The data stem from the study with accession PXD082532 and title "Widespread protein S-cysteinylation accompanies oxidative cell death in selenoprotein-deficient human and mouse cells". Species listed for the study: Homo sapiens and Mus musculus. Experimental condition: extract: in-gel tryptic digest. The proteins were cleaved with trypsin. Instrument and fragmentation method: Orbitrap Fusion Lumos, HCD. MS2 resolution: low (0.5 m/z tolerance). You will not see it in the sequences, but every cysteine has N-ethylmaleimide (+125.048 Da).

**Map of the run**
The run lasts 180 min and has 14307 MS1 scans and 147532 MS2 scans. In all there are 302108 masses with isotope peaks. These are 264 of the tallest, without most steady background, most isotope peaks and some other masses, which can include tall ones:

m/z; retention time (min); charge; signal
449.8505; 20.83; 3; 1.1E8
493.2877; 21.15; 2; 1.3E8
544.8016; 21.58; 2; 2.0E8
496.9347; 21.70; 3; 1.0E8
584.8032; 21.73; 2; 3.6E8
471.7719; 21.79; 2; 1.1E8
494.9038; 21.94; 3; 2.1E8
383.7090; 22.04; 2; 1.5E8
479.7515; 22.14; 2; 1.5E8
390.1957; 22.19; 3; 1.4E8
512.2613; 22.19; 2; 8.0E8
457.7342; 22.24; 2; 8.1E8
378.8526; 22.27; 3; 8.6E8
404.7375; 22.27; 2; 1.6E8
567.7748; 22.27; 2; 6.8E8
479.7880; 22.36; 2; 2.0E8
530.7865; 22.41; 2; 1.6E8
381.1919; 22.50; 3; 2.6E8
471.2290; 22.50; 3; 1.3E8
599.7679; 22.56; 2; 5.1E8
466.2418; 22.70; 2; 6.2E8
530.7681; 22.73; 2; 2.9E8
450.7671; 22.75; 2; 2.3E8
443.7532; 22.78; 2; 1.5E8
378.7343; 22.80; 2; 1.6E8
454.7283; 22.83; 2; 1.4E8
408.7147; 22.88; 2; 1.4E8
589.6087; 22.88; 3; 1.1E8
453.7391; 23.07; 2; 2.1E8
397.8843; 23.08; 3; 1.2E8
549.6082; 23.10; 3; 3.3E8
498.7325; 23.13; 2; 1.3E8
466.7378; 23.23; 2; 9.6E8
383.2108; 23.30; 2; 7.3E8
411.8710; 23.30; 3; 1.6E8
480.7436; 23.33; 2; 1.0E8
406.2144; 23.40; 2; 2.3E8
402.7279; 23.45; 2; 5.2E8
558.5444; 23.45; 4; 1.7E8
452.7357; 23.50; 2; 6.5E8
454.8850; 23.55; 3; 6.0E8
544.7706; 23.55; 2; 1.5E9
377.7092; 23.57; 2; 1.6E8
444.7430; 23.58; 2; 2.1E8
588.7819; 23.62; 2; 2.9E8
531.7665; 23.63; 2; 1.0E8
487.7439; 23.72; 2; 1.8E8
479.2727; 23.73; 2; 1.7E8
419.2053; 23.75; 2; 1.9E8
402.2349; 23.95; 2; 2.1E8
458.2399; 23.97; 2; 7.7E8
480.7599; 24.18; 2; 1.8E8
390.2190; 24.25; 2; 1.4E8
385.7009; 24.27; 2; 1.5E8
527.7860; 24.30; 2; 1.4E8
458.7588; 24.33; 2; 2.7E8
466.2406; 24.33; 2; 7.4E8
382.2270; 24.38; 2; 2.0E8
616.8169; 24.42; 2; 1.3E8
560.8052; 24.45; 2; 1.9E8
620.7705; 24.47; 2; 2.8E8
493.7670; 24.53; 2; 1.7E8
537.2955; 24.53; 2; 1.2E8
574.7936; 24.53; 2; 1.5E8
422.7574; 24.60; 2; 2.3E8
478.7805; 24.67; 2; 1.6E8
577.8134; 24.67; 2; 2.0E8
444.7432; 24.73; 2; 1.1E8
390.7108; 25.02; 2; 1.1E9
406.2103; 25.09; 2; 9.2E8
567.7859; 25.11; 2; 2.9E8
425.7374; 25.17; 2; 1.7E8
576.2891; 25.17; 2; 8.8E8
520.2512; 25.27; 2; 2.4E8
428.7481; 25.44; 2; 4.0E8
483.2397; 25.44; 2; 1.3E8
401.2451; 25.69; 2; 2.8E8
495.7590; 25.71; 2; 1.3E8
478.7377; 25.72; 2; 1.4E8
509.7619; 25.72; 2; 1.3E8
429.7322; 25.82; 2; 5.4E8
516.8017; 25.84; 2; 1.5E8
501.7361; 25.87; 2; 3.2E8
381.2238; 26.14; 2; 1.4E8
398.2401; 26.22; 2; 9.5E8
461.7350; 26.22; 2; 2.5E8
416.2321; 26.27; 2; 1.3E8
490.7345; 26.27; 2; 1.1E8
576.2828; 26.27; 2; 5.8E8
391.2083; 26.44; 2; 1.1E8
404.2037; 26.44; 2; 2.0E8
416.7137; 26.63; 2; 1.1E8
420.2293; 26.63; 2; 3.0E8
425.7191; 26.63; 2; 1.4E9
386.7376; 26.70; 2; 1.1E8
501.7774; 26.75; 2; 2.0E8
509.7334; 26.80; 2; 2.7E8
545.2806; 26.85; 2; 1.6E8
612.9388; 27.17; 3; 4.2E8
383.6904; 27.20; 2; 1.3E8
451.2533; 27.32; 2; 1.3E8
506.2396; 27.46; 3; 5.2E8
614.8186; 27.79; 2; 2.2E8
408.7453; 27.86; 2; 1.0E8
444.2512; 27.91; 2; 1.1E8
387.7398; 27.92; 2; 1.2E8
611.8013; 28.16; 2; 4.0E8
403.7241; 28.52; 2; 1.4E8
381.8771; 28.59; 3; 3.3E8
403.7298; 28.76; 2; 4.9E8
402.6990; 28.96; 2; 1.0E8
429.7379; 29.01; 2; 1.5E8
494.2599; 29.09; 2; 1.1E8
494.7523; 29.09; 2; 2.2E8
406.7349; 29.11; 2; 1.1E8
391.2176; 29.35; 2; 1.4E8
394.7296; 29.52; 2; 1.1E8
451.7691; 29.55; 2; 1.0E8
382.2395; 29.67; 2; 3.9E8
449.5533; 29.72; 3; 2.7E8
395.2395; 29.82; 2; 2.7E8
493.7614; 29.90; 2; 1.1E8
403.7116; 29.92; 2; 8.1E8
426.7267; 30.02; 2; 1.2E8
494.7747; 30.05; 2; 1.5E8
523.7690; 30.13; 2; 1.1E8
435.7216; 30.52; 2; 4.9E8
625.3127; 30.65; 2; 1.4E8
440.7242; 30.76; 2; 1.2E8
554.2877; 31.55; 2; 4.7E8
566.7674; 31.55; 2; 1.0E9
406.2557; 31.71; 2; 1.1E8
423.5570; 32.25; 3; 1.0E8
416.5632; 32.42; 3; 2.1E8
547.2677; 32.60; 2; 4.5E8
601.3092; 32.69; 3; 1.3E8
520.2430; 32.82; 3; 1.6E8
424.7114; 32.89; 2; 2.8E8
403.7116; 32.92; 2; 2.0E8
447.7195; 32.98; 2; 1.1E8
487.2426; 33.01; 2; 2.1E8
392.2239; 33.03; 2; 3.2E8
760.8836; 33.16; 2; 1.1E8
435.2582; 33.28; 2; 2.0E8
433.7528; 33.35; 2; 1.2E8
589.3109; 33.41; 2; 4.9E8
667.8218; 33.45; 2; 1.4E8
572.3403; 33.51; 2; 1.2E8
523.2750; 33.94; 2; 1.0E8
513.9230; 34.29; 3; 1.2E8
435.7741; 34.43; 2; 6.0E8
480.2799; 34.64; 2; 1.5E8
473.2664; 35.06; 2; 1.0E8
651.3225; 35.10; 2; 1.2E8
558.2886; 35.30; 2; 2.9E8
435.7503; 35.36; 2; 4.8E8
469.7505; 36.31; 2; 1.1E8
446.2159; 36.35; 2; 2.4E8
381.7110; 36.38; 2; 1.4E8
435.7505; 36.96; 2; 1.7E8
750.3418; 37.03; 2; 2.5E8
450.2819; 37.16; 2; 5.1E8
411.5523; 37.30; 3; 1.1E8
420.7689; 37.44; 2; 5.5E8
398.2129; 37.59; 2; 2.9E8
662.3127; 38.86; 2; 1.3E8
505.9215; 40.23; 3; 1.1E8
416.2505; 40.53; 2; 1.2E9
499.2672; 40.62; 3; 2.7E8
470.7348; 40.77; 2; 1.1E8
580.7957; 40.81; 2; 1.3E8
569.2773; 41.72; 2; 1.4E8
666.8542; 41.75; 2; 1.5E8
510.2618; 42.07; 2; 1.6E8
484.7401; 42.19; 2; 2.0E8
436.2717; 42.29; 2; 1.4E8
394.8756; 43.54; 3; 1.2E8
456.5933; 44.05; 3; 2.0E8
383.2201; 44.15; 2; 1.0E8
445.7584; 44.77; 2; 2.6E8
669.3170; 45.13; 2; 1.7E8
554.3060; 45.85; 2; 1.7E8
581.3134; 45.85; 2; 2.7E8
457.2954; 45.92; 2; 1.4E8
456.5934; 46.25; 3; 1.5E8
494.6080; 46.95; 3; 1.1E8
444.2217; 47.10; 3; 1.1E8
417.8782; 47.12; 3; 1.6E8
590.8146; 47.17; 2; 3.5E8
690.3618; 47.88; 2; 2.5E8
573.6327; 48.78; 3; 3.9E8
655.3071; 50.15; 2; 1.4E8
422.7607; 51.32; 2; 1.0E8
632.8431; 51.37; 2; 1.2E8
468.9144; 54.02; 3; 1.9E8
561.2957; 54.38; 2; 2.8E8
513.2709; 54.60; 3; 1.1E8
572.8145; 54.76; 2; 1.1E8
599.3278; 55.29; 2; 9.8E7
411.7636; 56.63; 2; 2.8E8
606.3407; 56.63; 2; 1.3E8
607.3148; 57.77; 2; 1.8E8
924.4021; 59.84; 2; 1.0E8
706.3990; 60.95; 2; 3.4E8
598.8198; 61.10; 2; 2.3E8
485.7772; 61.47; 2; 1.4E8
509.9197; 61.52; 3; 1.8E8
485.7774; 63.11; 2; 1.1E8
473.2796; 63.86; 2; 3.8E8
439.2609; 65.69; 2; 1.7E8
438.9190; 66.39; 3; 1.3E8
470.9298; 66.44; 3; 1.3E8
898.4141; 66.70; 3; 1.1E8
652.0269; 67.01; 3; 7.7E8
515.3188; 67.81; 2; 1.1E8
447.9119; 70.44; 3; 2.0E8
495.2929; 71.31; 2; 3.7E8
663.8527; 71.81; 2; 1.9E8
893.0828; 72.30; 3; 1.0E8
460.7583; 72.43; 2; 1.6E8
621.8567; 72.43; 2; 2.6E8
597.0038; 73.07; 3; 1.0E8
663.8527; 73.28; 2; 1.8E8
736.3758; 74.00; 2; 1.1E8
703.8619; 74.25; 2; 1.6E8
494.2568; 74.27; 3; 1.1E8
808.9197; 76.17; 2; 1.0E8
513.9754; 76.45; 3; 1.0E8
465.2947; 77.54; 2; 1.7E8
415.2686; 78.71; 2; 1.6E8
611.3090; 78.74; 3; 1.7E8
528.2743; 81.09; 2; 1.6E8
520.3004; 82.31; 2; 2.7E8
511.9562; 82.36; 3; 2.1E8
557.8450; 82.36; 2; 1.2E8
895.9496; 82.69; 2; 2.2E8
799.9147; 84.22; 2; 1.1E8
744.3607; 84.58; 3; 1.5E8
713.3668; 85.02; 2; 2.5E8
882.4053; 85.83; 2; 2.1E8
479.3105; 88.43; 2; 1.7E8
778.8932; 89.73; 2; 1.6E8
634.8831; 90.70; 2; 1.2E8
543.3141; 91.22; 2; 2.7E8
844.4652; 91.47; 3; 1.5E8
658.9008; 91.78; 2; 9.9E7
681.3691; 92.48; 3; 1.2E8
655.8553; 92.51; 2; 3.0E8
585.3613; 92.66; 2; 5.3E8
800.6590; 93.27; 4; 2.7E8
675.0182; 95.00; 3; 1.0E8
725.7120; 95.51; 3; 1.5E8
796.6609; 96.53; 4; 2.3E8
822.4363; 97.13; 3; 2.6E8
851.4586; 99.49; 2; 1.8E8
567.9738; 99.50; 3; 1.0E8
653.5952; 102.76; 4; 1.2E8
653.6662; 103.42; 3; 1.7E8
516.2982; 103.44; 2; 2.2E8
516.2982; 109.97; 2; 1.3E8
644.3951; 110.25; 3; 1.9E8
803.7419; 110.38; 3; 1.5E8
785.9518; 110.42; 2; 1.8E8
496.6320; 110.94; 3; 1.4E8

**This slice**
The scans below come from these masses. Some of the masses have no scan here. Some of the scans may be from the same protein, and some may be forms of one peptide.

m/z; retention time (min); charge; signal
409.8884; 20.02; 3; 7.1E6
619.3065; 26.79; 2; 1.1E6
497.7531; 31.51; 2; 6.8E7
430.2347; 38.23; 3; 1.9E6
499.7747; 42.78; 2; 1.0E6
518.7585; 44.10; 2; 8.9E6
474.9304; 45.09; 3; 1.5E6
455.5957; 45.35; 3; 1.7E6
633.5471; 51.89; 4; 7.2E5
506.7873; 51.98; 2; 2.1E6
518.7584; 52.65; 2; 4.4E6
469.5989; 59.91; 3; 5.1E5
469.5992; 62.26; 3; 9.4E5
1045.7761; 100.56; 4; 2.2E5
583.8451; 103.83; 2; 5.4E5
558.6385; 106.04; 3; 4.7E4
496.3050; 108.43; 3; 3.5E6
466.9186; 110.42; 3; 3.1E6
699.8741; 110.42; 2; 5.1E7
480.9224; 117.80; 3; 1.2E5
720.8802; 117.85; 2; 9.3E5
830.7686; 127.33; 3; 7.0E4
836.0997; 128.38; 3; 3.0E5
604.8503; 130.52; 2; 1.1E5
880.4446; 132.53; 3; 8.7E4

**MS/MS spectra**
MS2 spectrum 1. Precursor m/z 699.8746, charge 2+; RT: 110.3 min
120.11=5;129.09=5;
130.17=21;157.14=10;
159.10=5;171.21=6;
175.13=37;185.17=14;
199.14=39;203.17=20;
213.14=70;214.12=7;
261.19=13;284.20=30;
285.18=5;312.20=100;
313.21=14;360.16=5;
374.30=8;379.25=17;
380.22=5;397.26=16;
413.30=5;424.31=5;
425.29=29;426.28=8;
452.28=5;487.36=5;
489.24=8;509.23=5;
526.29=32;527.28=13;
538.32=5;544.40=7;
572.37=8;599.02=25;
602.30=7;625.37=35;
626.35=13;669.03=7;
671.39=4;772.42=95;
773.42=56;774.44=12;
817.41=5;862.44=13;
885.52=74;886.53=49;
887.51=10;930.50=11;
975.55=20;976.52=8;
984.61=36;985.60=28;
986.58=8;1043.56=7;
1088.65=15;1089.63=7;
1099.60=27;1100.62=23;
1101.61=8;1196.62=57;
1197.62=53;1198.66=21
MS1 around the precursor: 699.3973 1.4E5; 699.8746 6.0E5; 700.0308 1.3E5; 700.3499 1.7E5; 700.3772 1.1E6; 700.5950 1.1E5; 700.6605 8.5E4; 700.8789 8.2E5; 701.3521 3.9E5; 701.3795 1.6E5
Marked peaks:
  772.42 y6
  885.52 y7
  1196.62 y10
  773.42 y6 isotope
  1197.62 y10 isotope
  886.53 y7 isotope
  175.13 y1 or a2
  984.61 y8
  625.37 y5
  526.29 y4
  985.60 y8 isotope
  1099.60 y9
  599.02 y10^2
  1100.62 y9 isotope
  203.17 b2
  379.25 y3
  397.26 b4-18
  185.17 b2-18
  527.28 y4 isotope
  626.35 y5 isotope
  774.44 b7
  157.14 y1-18
  120.11 Imm-F
  380.22 y3 isotope
  509.23 y4-17
Putative IDs: {"TTPDVIFVFGFR": "firm"}
Source protein: Small ribosomal subunit protein eS24 (RPS24, P62847, Homo sapiens)

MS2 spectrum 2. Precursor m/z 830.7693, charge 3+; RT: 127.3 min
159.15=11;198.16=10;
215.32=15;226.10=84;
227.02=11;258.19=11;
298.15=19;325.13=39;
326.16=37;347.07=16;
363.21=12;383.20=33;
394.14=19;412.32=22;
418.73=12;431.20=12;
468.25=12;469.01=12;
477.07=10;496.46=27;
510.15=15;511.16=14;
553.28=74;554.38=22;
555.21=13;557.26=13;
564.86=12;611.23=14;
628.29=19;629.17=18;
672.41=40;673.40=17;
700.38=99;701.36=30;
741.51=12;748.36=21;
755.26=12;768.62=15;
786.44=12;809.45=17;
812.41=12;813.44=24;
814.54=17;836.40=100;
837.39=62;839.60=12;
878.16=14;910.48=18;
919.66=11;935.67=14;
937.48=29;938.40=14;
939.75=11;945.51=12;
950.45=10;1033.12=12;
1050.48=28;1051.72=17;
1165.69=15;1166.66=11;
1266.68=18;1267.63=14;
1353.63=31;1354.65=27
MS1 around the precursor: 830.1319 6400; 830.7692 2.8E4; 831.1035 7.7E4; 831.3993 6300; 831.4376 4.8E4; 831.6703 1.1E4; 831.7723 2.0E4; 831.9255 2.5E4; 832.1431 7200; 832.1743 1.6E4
Marked peaks:
  836.40 y7
  700.38 b6
  553.28 b5
  837.39 y7 isotope
  672.41 a6
  383.20 b3
  1353.63 y12
  701.36 b6 isotope
  937.48 y8
  1050.48 y9
  1354.65 y12 isotope
  813.44 b7
  554.38 b5 isotope
  298.15 a2
  1266.68 y11
  910.48 b8
  768.62 b14-18^2
  1165.69 y10
  510.15 y4
  611.23 y5
  1267.63 y11 isotope
  938.40 y8 isotope
  839.60 y15^2
  468.25 a4
  418.73 y7^2
  363.21 y3
  1166.66 y10 isotope
  159.15 Imm-W
Putative IDs: {"(+26.02)-IWGLGFLPQVSTDLTPQTFSEK": "good"}
Source protein: DnaJ homolog subfamily C member 10 (DNAJC10, Q8IXB1, Homo sapiens)

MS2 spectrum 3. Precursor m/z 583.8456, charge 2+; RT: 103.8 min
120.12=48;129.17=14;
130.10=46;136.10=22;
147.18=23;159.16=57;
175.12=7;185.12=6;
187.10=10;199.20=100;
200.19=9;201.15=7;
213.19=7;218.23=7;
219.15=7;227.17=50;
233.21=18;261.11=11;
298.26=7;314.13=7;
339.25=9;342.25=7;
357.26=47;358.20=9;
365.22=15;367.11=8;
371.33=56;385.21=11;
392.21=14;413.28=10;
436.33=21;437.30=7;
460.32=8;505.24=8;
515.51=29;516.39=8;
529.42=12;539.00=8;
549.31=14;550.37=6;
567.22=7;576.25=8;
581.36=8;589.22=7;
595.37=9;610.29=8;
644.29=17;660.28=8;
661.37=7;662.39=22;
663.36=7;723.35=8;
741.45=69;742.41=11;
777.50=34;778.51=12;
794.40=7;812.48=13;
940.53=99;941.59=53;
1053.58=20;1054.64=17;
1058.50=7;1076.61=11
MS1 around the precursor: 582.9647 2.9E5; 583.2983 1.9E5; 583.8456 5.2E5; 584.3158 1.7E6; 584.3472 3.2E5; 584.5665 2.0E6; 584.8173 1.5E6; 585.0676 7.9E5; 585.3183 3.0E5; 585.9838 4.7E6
Marked peaks:
  199.20 a2
  940.53 y8
  941.59 y8 isotope
  227.17 b2
  120.12 Imm-F
  130.10 y1-17
  777.50 y7
  147.18 y1
  136.10 Imm-Y
  662.39 y6
  436.33 y4
  1053.58 y9
  365.22 y3
  549.31 y5
  129.17 y1-18
  778.51 y7 isotope
  505.24 b4
  663.36 y6 isotope
  218.23 y2
  437.30 y4 isotope
  550.37 y5 isotope
Putative IDs: {"ILYDILAFAK": "firm"}
Source protein: DnaJ homolog subfamily C member 10 (DNAJC10, Q8IXB1, Homo sapiens)

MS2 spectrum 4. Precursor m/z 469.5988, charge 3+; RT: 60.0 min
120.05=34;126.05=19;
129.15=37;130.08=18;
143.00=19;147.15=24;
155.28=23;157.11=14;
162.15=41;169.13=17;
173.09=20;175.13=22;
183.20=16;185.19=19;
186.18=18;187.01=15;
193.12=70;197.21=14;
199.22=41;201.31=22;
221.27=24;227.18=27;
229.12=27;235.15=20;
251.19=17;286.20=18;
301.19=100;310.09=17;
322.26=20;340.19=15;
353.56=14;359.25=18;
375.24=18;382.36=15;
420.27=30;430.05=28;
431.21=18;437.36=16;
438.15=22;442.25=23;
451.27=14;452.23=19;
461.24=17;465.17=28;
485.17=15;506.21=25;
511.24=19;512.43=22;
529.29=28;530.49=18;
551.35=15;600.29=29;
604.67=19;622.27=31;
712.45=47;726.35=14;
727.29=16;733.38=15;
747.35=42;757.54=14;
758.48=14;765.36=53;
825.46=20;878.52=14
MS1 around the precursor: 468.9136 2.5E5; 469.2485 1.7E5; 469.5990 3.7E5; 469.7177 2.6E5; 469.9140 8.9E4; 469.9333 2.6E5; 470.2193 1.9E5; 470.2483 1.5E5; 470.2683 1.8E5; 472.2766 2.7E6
Marked peaks:
  301.19 y3
  765.36 y7
  129.15 y1-18
  529.29 b4
  147.15 y1
  155.28 b1
  438.15 y4
  511.24 b4-18
  551.35 y5
  878.52 y8
  757.54 b6
Putative IDs: {"(+26.02)-KQM(+15.99)VIDVLHPGK": "fair"}
Source protein: Small ribosomal subunit protein eS24 (RPS24, P62847, Homo sapiens), if the peptide is right

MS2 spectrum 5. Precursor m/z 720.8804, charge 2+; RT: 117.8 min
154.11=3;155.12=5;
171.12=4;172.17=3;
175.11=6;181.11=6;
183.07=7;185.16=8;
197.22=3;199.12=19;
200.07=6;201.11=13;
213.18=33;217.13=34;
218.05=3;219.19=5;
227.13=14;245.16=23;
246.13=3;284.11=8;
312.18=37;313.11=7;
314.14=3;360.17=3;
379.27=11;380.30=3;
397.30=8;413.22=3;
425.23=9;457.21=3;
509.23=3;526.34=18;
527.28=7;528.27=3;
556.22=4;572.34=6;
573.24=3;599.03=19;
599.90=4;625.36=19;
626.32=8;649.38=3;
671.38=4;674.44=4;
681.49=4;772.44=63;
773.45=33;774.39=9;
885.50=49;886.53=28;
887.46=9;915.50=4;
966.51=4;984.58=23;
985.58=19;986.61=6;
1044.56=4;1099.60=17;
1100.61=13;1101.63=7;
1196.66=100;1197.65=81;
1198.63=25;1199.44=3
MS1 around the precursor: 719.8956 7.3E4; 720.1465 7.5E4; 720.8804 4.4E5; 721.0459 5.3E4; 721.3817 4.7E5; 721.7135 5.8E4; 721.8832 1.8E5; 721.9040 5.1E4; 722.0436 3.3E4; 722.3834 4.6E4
Against scan 1, this peptide measures about 42.01 Da heavier. The peaks in common include that scan's y4, y5, y6, y7, y8, y9, y10 and y10^2. Shifted by that mass: scan 1's b2 to 245.16.
Marked peaks:
  1196.66 y10
  1197.65 y10 isotope
  772.44 y6
  885.50 y7
  217.13 a2
  773.45 y6 isotope
  886.53 y7 isotope
  984.58 y8
  245.16 b2
  625.36 y5
  599.03 y10^2
  985.58 y8 isotope
  526.34 y4
  1099.60 y9
  227.13 b2-18
  1100.61 y9 isotope
  379.27 y3
  626.32 y5 isotope
  527.28 y4 isotope
  175.11 y1
  915.50 b8
  556.22 b5
  1044.56 b9-18
  380.30 y3 isotope
  457.21 b4
  649.38 y11^2
  509.23 y4-17
Putative IDs: {"(+42.01)-TTPDVIFVFGFR": "good"}
Source protein: Small ribosomal subunit protein eS24 (RPS24, P62847, Homo sapiens)

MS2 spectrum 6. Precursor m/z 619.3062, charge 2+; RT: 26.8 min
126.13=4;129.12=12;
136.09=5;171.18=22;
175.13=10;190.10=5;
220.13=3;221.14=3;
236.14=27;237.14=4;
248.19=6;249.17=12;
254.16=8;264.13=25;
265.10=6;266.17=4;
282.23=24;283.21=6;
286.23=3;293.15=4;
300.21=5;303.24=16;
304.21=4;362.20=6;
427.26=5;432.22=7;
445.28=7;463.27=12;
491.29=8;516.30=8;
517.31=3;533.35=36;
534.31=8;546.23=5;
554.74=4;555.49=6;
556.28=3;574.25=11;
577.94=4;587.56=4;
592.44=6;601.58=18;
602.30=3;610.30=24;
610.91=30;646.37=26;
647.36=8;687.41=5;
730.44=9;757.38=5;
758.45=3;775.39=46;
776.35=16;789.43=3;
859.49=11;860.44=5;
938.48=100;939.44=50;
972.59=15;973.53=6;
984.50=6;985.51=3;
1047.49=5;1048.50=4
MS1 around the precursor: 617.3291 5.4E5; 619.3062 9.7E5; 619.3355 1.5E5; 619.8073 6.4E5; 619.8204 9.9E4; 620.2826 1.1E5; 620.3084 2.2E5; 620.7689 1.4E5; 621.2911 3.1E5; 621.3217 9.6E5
Marked peaks:
  938.48 y7
  939.44 y7 isotope
  775.39 y6
  533.35 y4
  646.37 y5
  282.23 b2-18
  610.30 prec-18^2
  303.24 y2
  776.35 y6 isotope
  463.27 b3
  574.25 b4-18
  175.13 y1
  534.31 y4 isotope
  647.36 y5 isotope
  516.30 y4-17
  445.28 b3-18
  432.22 y3
  300.21 b2
  757.38 y6-18
  136.09 Imm-Y
  687.41 b5-18
  789.43 b6-17
  286.23 y2-17
  517.31 y4-17 isotope
Putative IDs: {"(+42.01)-EKYEITEQR": "tentative", "EK(+42.01)YEITEQR": "speculative"}
Source protein: Large ribosomal subunit protein eL6 (RPL6, Q02878, Homo sapiens)

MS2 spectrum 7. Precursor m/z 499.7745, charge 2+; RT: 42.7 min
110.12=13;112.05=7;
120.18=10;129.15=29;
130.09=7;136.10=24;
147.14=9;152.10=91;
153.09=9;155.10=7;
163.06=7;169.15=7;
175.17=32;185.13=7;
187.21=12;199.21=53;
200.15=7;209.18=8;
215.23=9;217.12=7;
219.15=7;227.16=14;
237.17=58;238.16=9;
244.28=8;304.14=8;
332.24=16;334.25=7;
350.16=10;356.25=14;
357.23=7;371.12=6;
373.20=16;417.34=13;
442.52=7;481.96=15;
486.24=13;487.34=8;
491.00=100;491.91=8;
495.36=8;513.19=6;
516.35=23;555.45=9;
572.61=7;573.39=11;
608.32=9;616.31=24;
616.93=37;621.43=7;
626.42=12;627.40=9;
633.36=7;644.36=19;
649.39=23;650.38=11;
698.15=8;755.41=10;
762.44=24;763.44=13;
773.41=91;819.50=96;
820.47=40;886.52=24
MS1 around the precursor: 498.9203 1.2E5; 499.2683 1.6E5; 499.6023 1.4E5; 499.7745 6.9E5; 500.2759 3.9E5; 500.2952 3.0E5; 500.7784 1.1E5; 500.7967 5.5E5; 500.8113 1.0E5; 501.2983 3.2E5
Marked peaks:
  491.00 prec-18^2
  773.41 y7
  175.17 y1
  373.20 b3
  356.25 b3-17
  486.24 b4
  626.42 y6
  573.39 b5
  120.18 Imm-F
  755.41 y7-18
  608.32 y6-18
  495.36 y5-18
  209.18 b2-17
  513.19 y5
Putative IDs: {"QPFLSPGPR": "speculative", "QPLFSPGPR": "speculative"}

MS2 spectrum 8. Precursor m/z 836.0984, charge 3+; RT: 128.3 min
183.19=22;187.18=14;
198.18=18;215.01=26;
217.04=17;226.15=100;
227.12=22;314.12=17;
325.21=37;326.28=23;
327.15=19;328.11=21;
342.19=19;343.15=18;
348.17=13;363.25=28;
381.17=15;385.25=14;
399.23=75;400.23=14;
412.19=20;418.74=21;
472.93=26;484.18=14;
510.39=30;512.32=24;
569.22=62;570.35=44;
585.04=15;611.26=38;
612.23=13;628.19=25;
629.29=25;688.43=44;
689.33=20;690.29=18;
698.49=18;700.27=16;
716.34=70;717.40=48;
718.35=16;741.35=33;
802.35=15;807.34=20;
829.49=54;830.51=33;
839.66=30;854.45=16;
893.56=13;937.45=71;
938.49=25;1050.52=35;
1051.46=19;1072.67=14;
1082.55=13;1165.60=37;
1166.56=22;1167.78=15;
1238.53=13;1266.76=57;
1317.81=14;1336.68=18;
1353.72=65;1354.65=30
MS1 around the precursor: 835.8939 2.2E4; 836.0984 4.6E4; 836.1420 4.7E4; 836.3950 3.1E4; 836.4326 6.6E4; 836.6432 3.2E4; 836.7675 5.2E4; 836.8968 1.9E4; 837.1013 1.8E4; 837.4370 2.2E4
Against scan 2, the neutral mass is about 15.99 Da heavier. The peaks in common include scan 2's y5, y7^2, y8, y9, y10, y11, y12 and y15^2. Shifted by that mass: scan 2's b3 to 399.23, b5 to 569.22, b6 to 716.34, b7 to 829.49.
Marked peaks:
  399.23 b3
  937.45 y8
  716.34 b6
  1353.72 y12
  569.22 b5
  1266.76 y11
  829.49 b7
  688.43 a6
  611.26 y5
  1165.60 y10
  1050.52 y9
  830.51 b7 isotope
  1354.65 y12 isotope
  510.39 y4
  839.66 y15^2
  363.25 y3
  938.49 y8 isotope
  512.32 b4
  1166.56 y10 isotope
  418.74 y7^2
  342.19 b2
  1051.46 y9 isotope
  1336.68 y12-17
  314.12 a2
  381.17 b3-18
  400.23 b3 isotope
  1072.67 b19^2
  612.23 y5 isotope
Putative IDs: {"(+42.01)-IWGLGFLPQVSTDLTPQTFSEK": "fair"}
Source protein: DnaJ homolog subfamily C member 10 (DNAJC10, Q8IXB1, Homo sapiens), if the peptide is right

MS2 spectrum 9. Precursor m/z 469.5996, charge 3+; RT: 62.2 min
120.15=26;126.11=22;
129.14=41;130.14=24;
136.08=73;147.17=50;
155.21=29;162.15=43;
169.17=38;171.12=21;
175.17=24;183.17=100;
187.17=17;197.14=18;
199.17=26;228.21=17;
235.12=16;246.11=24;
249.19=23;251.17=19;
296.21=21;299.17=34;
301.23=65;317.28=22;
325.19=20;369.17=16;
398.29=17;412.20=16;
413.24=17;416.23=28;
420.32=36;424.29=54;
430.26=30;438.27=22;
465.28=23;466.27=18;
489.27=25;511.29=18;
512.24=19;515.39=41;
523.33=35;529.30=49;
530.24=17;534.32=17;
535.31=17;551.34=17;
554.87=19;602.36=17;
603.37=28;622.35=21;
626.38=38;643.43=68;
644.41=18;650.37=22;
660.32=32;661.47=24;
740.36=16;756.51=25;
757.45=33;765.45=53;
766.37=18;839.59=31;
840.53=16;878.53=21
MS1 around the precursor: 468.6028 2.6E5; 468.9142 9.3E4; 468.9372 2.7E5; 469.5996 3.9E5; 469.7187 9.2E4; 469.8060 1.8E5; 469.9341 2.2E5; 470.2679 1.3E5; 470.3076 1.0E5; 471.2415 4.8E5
Marked peaks:
  301.23 y3
  765.45 y7
  147.17 y1
  529.30 b4
  129.14 y1-18
  420.32 y4-18
  757.45 b6
  430.26 b3
  155.21 b1
  489.27 y9^2
  650.37 y6
  438.27 y4
  878.53 y8
  511.29 b4-18
  766.37 y7 isotope
  534.32 y5-17
  413.24 b3-17
  530.24 b4 isotope
  187.17 y2-17
  551.34 y5
  602.36 b10^2
  412.20 b3-18
Putative IDs: {"(+26.02)-KQM(+15.99)VIDVLHPGK": "good"}
Source protein: Small ribosomal subunit protein eS24 (RPS24, P62847, Homo sapiens)

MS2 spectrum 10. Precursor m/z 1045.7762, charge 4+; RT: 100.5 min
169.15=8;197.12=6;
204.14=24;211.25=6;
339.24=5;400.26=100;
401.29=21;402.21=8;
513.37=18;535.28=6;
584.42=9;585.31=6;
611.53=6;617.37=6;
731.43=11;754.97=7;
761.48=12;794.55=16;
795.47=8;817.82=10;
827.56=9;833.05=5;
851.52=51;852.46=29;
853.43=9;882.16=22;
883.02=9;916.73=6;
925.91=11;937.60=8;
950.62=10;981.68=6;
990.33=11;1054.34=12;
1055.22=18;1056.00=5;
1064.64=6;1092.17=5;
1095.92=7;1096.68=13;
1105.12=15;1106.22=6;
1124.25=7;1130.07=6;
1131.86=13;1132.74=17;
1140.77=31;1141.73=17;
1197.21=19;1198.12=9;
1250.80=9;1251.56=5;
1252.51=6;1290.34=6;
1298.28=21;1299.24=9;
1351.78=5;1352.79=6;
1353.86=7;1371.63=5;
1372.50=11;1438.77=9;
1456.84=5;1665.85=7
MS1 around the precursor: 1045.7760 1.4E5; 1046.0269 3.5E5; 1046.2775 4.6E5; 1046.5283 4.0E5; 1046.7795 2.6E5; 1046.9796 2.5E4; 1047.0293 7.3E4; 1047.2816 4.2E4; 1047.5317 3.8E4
Marked peaks:
  400.26 y4
  851.52 y9
  1140.77 b20^2
  852.46 y9 isotope
  204.14 y2
  882.16 b15^2
  1298.28 b23^2
  401.29 y4 isotope
  1197.21 b21^2
  513.37 y5
  794.55 y8
  1105.12 b19^2
  761.48 b13^2
  990.33 b17^2
  925.91 b16^2
  950.62 y10
  817.82 b14^2
  1250.80 y13
  827.56 b22^3
  584.42 y6
  1438.77 y15
  795.47 y8 isotope
  169.15 a2
  1064.64 y11
  197.12 b2
  1371.63 b24^2
  1456.84 b26-18^2
  1351.78 y14
Putative IDs: {"VPLEKEETSHIEELQSEETAISDFSTGENVGPLALPVGK": "firm"}
Source protein: Protein zwilch homolog (ZWILCH, Q9H900, Homo sapiens)

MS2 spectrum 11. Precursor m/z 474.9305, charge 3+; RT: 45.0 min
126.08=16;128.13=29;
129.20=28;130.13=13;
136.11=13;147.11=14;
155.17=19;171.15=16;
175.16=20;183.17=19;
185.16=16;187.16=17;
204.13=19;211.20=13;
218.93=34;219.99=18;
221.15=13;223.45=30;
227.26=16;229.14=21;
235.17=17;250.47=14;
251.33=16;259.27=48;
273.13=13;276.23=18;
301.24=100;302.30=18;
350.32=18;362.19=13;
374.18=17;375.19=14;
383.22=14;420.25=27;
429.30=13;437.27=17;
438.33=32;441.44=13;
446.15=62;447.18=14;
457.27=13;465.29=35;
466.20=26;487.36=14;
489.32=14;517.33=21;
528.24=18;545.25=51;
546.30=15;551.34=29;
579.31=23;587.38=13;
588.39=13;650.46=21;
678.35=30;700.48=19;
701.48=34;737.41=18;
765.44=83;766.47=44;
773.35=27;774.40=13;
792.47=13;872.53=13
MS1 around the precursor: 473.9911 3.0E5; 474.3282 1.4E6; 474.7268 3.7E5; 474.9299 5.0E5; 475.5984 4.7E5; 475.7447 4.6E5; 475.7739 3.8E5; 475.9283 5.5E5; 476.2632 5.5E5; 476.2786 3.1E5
Compared with scan 9, this peptide measures about 15.99 Da heavier. Shared peaks include scan 9's y1, y3, y4, y5, y6, y7 and y9^2. Shifted by that mass: scan 9's b1 to 171.15, b3 to 446.15, b4 to 545.25, b6 to 773.35.
Marked peaks:
  301.24 y3
  765.44 y7
  446.15 b3
  545.25 b4
  766.47 y7 isotope
  438.33 y4
  551.34 y5
  420.25 y4-18
  773.35 b6
  650.46 y6
  517.33 a4
  204.13 y2
  276.23 y5^2
  528.24 b4-17
  187.16 y2-17
  171.15 b1
  546.30 b4 isotope
  147.11 y1
  447.18 b3 isotope
  383.22 y7^2
  489.32 y9^2
  774.40 b6 isotope
  872.53 b7
  273.13 b4^2
Putative IDs: {"(+42.01)-KQM(+15.99)VIDVLHPGK": "good"}
Source protein: Small ribosomal subunit protein eS24 (RPS24, P62847, Homo sapiens)

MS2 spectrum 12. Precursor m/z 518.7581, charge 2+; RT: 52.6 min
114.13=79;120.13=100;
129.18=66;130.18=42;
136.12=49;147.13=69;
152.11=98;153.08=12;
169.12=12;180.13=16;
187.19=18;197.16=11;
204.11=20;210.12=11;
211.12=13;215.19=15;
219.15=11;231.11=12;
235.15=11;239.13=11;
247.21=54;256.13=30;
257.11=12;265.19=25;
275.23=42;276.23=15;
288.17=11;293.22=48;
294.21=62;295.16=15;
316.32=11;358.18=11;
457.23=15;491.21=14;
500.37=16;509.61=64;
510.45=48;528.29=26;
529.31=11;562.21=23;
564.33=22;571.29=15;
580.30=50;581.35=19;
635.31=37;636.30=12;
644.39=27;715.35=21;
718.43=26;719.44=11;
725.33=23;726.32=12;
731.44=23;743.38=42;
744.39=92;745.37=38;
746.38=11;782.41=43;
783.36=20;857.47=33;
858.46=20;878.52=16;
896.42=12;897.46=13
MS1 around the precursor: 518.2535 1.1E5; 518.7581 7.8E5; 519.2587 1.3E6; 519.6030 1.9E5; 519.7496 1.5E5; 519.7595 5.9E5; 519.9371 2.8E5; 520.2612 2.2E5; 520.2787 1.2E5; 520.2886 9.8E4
Marked peaks:
  120.13 Imm-F
  152.11 a1
  744.39 y6
  147.13 y1
  129.18 y1-18
  509.61 prec-18^2
  294.21 y2
  580.30 b5
  136.12 Imm-Y
  293.22 b2
  275.23 b2-18
  743.38 b6
  745.37 y6 isotope
  857.47 y7
  528.29 y4
  265.19 a2
  562.21 b5-18
  725.33 b6-18
  715.35 a6
  858.46 y7 isotope
  581.35 b5 isotope
  180.13 b1
  457.23 y3
  491.21 b4-18
  726.32 b6-18 isotope
  529.31 y4 isotope
Putative IDs: {"(+42.01)-HLTDAYFK": "good"}
Source protein: Large ribosomal subunit protein eL6 (RPL6, Q02878, Homo sapiens)

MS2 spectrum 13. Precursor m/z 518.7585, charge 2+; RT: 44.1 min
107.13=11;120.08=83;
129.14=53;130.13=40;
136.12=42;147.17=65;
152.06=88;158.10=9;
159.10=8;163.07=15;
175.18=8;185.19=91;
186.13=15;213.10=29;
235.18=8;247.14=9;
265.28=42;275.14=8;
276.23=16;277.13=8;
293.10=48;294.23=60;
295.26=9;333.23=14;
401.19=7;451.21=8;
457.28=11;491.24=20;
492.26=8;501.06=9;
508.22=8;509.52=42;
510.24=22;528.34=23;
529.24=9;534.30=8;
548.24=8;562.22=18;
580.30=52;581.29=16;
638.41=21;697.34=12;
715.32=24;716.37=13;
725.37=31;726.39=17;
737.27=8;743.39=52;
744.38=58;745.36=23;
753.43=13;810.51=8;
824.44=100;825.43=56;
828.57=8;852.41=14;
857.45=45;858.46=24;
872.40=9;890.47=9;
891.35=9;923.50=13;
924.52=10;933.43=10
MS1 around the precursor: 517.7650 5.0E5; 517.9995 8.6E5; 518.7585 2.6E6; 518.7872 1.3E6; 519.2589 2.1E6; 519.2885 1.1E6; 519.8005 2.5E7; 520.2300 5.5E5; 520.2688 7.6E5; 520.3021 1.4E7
The same precursor as scan 12, but 9 min earlier. Shared peaks include scan 12's b5, b6, y1, y2, y3, y4, y6 and y7.
Marked peaks:
  152.06 a1
  120.08 Imm-F
  147.17 y1
  294.23 y2
  744.38 y6
  129.14 y1-18
  743.39 b6
  580.30 b5
  293.10 b2
  857.45 y7
  265.28 a2
  136.12 Imm-Y
  509.52 prec-18^2
  725.37 b6-18
  858.46 y7 isotope
  745.36 y6 isotope
  528.34 y4
  491.24 b4-18
  562.22 b5-18
  581.29 b5 isotope
  276.23 y2-18
  457.28 y3
  872.40 b7-18
  529.24 y4 isotope
  890.47 b7
  275.14 b2-18
Putative IDs: {"(+42.01)-HLTDAYFK": "fair"}
Source protein: Large ribosomal subunit protein eL6 (RPL6, Q02878, Homo sapiens), if the peptide is right

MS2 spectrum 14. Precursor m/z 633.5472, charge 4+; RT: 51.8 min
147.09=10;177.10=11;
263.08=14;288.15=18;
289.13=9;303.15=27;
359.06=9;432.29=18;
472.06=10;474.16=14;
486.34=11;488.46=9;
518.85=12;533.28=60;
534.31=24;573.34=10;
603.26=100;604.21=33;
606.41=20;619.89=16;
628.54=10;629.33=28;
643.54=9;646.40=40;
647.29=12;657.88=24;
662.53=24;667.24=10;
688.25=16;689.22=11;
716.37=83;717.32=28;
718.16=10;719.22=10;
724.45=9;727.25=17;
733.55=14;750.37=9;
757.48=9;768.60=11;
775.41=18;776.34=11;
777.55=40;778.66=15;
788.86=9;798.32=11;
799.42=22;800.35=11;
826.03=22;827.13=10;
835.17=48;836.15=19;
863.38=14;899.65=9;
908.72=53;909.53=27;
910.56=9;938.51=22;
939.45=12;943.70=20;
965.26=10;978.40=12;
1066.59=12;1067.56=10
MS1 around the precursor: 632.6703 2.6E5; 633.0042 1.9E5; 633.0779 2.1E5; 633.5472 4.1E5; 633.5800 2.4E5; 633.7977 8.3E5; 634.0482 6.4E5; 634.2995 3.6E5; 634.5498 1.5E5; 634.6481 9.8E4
Marked peaks:
  603.26 b5
  716.37 b6
  533.28 y4
  908.72 y14^2
  835.17 y13^2
  646.40 y5
  777.55 y12^2
  604.21 b5 isotope
  717.32 b6 isotope
  303.15 y2
  534.31 y4 isotope
  662.53 y10^2
  938.51 y7
  943.70 b15^2
  432.29 y3
  775.41 y6
  727.25 y11^2
  733.55 b12^2
  863.38 b7
  474.16 b4
  1066.59 y8
  647.29 y5 isotope
  939.45 y7 isotope
  978.40 b8
  776.34 y6 isotope
  965.26 y15^2
  1067.56 y8 isotope
  724.45 b12-18^2
  757.48 y6-18
Putative IDs: {"HQEGEIFDTEKEKYEITEQR + a sodium ion in place of a proton (+21.982 Da) (site open)": "good"}
Source protein: Large ribosomal subunit protein eL6 (RPL6, Q02878, Homo sapiens)

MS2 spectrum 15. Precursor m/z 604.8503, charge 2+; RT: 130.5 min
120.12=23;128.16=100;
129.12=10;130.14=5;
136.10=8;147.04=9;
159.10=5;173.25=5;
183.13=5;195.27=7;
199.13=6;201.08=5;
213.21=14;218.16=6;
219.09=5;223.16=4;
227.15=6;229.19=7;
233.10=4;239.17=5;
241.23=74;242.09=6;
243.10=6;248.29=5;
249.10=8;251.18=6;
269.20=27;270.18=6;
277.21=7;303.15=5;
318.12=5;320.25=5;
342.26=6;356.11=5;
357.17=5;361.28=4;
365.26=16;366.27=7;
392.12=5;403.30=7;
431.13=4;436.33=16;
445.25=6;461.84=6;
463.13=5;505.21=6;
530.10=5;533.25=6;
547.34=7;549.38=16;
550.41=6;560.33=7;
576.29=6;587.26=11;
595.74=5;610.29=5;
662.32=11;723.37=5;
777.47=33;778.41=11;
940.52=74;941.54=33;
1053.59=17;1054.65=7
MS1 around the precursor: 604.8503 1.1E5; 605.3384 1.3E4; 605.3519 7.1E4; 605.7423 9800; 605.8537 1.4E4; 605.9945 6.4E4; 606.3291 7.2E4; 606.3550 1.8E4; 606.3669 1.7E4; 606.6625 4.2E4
Relative to scan 3, the neutral mass is about 42.01 Da heavier. Recurring here: that scan's y2, y3, y4, y5, y6, y7, y8 and y9. Moved by the same mass: that scan's b2 to 269.20, b4 to 547.34.
Marked peaks:
  128.16 a1
  241.23 a2
  940.52 y8
  941.54 y8 isotope
  777.47 y7
  269.20 b2
  120.12 Imm-F
  1053.59 y9
  549.38 y5
  365.26 y3
  436.33 y4
  662.32 y6
  778.41 y7 isotope
  147.04 y1
  136.10 Imm-Y
  1054.65 y9 isotope
  547.34 b4
  550.41 y5 isotope
  251.18 b2-18
  218.16 y2
  201.08 y2-17
Putative IDs: {"(+42.01)-ILYDILAFAK": "fair"}
Source protein: DnaJ homolog subfamily C member 10 (DNAJC10, Q8IXB1, Homo sapiens), if the peptide is right

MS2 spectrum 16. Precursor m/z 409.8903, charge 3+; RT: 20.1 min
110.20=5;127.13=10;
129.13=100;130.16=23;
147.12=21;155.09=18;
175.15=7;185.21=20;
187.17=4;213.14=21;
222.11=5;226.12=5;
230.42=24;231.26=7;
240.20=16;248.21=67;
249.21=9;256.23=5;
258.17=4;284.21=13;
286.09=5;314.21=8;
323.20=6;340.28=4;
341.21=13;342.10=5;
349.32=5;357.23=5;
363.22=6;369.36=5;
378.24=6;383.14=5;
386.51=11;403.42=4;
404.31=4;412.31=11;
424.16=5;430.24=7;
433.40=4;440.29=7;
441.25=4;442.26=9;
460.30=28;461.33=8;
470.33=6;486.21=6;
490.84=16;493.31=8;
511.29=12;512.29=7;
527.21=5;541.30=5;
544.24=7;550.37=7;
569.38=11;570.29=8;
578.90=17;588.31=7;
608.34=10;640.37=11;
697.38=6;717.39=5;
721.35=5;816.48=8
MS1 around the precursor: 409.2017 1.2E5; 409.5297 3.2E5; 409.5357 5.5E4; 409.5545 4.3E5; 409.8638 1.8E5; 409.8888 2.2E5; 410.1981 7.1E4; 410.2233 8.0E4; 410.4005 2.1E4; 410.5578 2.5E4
Marked peaks: none made
Putative IDs: unassigned

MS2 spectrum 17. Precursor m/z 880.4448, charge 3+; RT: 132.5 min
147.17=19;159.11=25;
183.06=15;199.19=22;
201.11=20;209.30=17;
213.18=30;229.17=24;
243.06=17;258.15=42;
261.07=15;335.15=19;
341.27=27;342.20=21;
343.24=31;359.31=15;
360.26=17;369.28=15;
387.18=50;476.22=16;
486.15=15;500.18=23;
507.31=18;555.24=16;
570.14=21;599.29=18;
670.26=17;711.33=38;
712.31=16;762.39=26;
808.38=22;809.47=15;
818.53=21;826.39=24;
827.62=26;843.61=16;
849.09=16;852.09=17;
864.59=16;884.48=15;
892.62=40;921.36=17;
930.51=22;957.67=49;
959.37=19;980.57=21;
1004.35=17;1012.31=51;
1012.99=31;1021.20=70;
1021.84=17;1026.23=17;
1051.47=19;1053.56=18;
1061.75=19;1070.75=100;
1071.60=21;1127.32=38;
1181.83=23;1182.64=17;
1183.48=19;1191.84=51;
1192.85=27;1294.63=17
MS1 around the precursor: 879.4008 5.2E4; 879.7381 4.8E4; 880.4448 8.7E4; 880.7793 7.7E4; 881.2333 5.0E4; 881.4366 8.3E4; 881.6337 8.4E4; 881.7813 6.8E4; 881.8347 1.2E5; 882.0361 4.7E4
Marked peaks:
  1070.75 y19^2
  1021.20 y18^2
  1191.84 y21^2
  387.18 b4
  258.15 b3
  892.62 y16^2
  1127.32 y20^2
  711.33 y7
  762.39 y14^2
  159.11 b2
  826.39 y8
  500.18 b5
  808.38 y8-18
  335.15 y3
  147.17 y1
  507.31 y5
  599.29 b6
  1294.63 y12
  712.31 y7 isotope
  369.28 b4-18
  809.47 y8-18 isotope
Putative IDs: {"SAVELVQEFLNDLNKLDGFGDSTK": "firm"}
Source protein: Protein zwilch homolog (ZWILCH, Q9H900, Homo sapiens)

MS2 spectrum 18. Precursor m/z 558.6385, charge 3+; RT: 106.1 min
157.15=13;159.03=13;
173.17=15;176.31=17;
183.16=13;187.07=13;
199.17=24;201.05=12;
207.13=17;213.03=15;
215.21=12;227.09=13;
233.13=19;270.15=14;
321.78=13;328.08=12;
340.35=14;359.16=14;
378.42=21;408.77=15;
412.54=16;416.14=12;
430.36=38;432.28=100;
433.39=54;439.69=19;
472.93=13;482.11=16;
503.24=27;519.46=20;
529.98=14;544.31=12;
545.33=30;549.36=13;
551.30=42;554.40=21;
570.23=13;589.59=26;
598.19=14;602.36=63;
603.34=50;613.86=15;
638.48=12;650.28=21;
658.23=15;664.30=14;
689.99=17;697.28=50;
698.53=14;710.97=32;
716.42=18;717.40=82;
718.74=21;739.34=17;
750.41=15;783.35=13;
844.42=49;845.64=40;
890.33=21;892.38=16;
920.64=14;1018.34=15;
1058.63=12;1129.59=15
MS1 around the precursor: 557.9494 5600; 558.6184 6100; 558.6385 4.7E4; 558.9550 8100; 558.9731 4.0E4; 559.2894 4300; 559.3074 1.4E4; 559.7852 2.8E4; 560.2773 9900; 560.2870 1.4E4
Marked peaks:
  432.28 y4
  717.40 y7
  602.36 y6
  697.28 b6
  844.42 b7
  545.33 y5
  650.28 b12^2
  750.41 b14^2
  1129.59 b10
  359.16 y7^2
  270.15 y2-18
  157.15 y1-18
Putative IDs: {"VAHLEFFLDGLGSLR": "firm"}
Source protein: Beta-1,4 N-acetylgalactosaminyltransferase 1 (B4GALNT1, Q00973, Homo sapiens)

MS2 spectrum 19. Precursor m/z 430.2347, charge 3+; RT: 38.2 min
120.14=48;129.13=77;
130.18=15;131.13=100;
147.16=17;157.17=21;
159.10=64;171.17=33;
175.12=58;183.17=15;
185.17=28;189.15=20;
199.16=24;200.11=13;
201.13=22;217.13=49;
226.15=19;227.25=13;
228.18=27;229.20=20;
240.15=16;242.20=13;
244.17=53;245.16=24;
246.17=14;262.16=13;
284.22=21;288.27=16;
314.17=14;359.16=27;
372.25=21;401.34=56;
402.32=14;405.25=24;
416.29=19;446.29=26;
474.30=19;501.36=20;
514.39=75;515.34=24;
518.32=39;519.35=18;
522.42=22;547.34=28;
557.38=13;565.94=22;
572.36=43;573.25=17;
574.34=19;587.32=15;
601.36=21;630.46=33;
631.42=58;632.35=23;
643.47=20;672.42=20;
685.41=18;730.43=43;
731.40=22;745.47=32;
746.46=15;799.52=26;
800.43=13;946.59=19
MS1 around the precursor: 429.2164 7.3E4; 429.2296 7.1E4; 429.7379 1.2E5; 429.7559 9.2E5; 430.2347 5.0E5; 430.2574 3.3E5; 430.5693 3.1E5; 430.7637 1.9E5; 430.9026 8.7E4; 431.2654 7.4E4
Marked peaks:
  131.13 a2
  129.13 y1-18
  514.39 b10-18^2
  159.10 b2
  401.34 y11^3
  244.17 y2
  120.14 Imm-F
  572.36 y5
  359.16 b7^2
  228.18 b3-18
  799.52 y7
  565.94 y10^2
  522.42 y9^2
  372.25 y3
  601.36 y11^2
  501.36 y4
  946.59 y8
  226.15 y2-18
  685.41 y6
  147.16 y1
  573.25 y5 isotope
  800.43 y7 isotope
Putative IDs: {"SASPFNLAEKPK": "good"}

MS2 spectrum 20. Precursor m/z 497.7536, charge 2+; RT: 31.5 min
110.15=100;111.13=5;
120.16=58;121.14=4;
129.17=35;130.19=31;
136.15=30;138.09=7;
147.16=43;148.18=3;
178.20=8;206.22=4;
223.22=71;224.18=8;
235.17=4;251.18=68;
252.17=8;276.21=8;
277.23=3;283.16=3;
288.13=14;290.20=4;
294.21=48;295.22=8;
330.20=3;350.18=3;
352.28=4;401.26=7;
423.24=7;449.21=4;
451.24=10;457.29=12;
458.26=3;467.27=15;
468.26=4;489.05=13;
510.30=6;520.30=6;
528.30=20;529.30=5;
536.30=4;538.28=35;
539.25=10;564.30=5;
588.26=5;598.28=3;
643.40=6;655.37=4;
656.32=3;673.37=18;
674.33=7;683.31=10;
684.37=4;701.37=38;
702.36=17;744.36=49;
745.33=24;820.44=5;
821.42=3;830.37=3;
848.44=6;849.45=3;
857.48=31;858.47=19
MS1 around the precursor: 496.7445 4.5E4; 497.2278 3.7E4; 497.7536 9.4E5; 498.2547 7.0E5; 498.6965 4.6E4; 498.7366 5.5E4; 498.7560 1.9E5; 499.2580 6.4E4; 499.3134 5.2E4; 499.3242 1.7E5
Compared with scan 12, this peptide measures about 42.01 Da lighter. Recurring here: scan 12's y1, y2, y3, y4, y6 and y7. Shifted by that mass: that scan's b2 to 251.18, b5 to 538.28, b6 to 701.37.
Marked peaks:
  223.22 a2
  251.18 b2
  120.16 Imm-F
  744.36 y6
  294.21 y2
  147.16 y1
  701.37 b6
  538.28 b5
  129.17 y1-18
  857.48 y7
  136.15 Imm-Y
  745.33 y6 isotope
  528.30 y4
  858.47 y7 isotope
  673.37 a6
  702.36 b6 isotope
  467.27 b4
  489.05 prec-18^2
  457.29 y3
  539.25 b5 isotope
  683.31 b6-18
  276.21 y2-18
  643.40 y5
  520.30 b5-18
  848.44 b7
  529.30 y4 isotope
  820.44 a7
  684.37 b6-18 isotope
  449.21 b4-18
  352.28 b3
  468.26 b4 isotope
  849.45 b7 isotope
  458.26 y3 isotope
  830.37 b7-18
Putative IDs: {"HLTDAYFK": "firm"}
Source protein: Large ribosomal subunit protein eL6 (RPL6, Q02878, Homo sapiens)

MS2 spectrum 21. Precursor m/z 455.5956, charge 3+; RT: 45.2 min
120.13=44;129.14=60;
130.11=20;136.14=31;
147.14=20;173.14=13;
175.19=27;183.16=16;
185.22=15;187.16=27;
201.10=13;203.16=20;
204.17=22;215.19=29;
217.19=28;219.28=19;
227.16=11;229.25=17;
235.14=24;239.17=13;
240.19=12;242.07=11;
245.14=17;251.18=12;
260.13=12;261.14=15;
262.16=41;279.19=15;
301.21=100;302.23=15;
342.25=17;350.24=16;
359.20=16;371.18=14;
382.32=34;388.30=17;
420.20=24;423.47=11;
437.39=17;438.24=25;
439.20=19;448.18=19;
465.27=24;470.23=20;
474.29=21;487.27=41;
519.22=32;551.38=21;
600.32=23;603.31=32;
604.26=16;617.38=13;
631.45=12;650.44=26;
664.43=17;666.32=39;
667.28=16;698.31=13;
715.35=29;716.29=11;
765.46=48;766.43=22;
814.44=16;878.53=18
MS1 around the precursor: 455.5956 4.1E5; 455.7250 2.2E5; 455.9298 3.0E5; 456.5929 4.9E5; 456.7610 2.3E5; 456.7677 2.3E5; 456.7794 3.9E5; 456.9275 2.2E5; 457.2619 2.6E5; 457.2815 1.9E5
Against scan 9, the neutral mass is about 42.01 Da lighter. Recurring here: that scan's y1, y3, y4, y5, y6, y7 and y8. Shifted by that mass: scan 9's b3 to 388.30, b4 to 487.27, b6 to 715.35.
Marked peaks:
  301.21 y3
  129.14 y1-18 or b2^2
  765.46 y7
  487.27 b4
  715.35 b6
  187.16 y2-17
  650.44 y6
  438.24 y4
  600.32 b5
  766.43 y7 isotope
  204.17 y2
  551.38 y5
  470.23 b4-17
  147.14 y1
  878.53 y8
  388.30 b3
  814.44 b7
  371.18 b3-17
  239.17 b2-18
  716.29 b6 isotope
Putative IDs: {"KQMVIDVLHPGK": "firm"}
Source protein: Small ribosomal subunit protein eS24 (RPS24, P62847, Homo sapiens)

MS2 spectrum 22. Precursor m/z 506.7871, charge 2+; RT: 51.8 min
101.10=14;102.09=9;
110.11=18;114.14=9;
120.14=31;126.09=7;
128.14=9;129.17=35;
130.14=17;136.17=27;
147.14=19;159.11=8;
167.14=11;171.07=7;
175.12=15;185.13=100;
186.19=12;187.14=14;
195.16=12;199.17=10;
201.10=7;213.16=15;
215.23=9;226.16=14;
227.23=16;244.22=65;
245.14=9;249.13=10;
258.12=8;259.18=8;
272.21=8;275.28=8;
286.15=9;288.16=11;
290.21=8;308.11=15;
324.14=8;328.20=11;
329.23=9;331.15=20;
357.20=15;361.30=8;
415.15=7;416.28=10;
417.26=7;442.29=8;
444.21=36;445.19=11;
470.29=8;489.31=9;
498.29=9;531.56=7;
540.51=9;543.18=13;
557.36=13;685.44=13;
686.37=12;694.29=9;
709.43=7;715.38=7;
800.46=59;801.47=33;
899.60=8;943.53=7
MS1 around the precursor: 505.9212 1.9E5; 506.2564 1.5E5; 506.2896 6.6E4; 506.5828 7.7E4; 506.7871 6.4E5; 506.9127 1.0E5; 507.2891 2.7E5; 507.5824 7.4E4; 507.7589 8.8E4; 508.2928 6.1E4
Marked peaks:
  185.13 a2
  244.22 y2
  800.46 y7
  129.17 y1-18
  801.47 y7 isotope
  147.14 y1
  213.16 b2
  357.20 y3
  226.16 y2-18
  543.18 b5
  685.44 y6
  195.16 b2-18
  328.20 b3
  114.14 b1
  470.29 y4
  899.60 y8
  415.15 b4
Putative IDs: {"(+42.01)-AVDSQILPK": "good"}
Source protein: Large ribosomal subunit protein eL6 (RPL6, Q02878, Homo sapiens)

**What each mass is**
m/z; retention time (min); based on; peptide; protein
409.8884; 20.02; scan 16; unlabelled; -
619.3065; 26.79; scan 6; (+42.01)-EKYEITEQR (site uncertain); RPL6
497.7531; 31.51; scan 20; HLTDAYFK; RPL6
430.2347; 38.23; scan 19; SASPFNLAEKPK; -
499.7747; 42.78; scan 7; QPFLSPGPR (only a guess); -
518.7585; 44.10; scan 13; (+42.01)-HLTDAYFK (uncertain); RPL6, if the peptide is right
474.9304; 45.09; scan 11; (+42.01)-KQM(+15.99)VIDVLHPGK; RPS24
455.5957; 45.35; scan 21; KQMVIDVLHPGK; RPS24
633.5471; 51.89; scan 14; HQEGEIFDTEKEKYEITEQR with a sodium ion in place of a proton (+21.982 Da); the site is not settled; RPL6
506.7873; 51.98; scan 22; (+42.01)-AVDSQILPK; RPL6
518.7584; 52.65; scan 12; (+42.01)-HLTDAYFK; RPL6
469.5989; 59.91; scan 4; (+26.02)-KQM(+15.99)VIDVLHPGK (uncertain); RPS24, if the peptide is right
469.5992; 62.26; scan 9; (+26.02)-KQM(+15.99)VIDVLHPGK; RPS24
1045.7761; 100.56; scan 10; VPLEKEETSHIEELQSEETAISDFSTGENVGPLALPVGK; ZWILCH
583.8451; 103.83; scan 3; ILYDILAFAK; DNAJC10
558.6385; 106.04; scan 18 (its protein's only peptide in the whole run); VAHLEFFLDGLGSLR; B4GALNT1 (rests on one peptide)
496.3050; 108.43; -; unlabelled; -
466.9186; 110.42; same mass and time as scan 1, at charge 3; TTPDVIFVFGFR; RPS24
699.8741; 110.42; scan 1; TTPDVIFVFGFR; RPS24
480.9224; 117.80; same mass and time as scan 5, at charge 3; (+42.01)-TTPDVIFVFGFR; RPS24
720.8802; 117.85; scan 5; (+42.01)-TTPDVIFVFGFR; RPS24
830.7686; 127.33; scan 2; (+26.02)-IWGLGFLPQVSTDLTPQTFSEK; DNAJC10
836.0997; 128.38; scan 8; (+42.01)-IWGLGFLPQVSTDLTPQTFSEK (uncertain); DNAJC10, if the peptide is right
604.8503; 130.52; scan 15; (+42.01)-ILYDILAFAK (uncertain); DNAJC10, if the peptide is right
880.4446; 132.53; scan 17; SAVELVQEFLNDLNKLDGFGDSTK; ZWILCH

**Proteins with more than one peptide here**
- Scans 1, 5, 9, 11 and 21: 2 peptides of Small ribosomal subunit protein eS24 (RPS24, P62847, Homo sapiens). These scans cover residues 21-32 and 50-61 of its 133 residues. Scan 4 may belong here too.
- Scans 2 and 3: 2 peptides of DnaJ homolog subfamily C member 10 (DNAJC10, Q8IXB1, Homo sapiens). These scans cover residues 439-448 and 662-683 of its 793 residues. Scans 8 and 15 may belong here too.
- Scans 6, 12, 14, 20 and 22: 4 peptides of Large ribosomal subunit protein eL6 (RPL6, Q02878, Homo sapiens). These scans cover residues 211-218, 227-246 and 252-260 of its 288 residues. Scan 13 may belong here too.
- Scans 10 and 17: 2 peptides of Protein zwilch homolog (ZWILCH, Q9H900, Homo sapiens). These scans cover residues 67-105 and 294-317 of its 591 residues.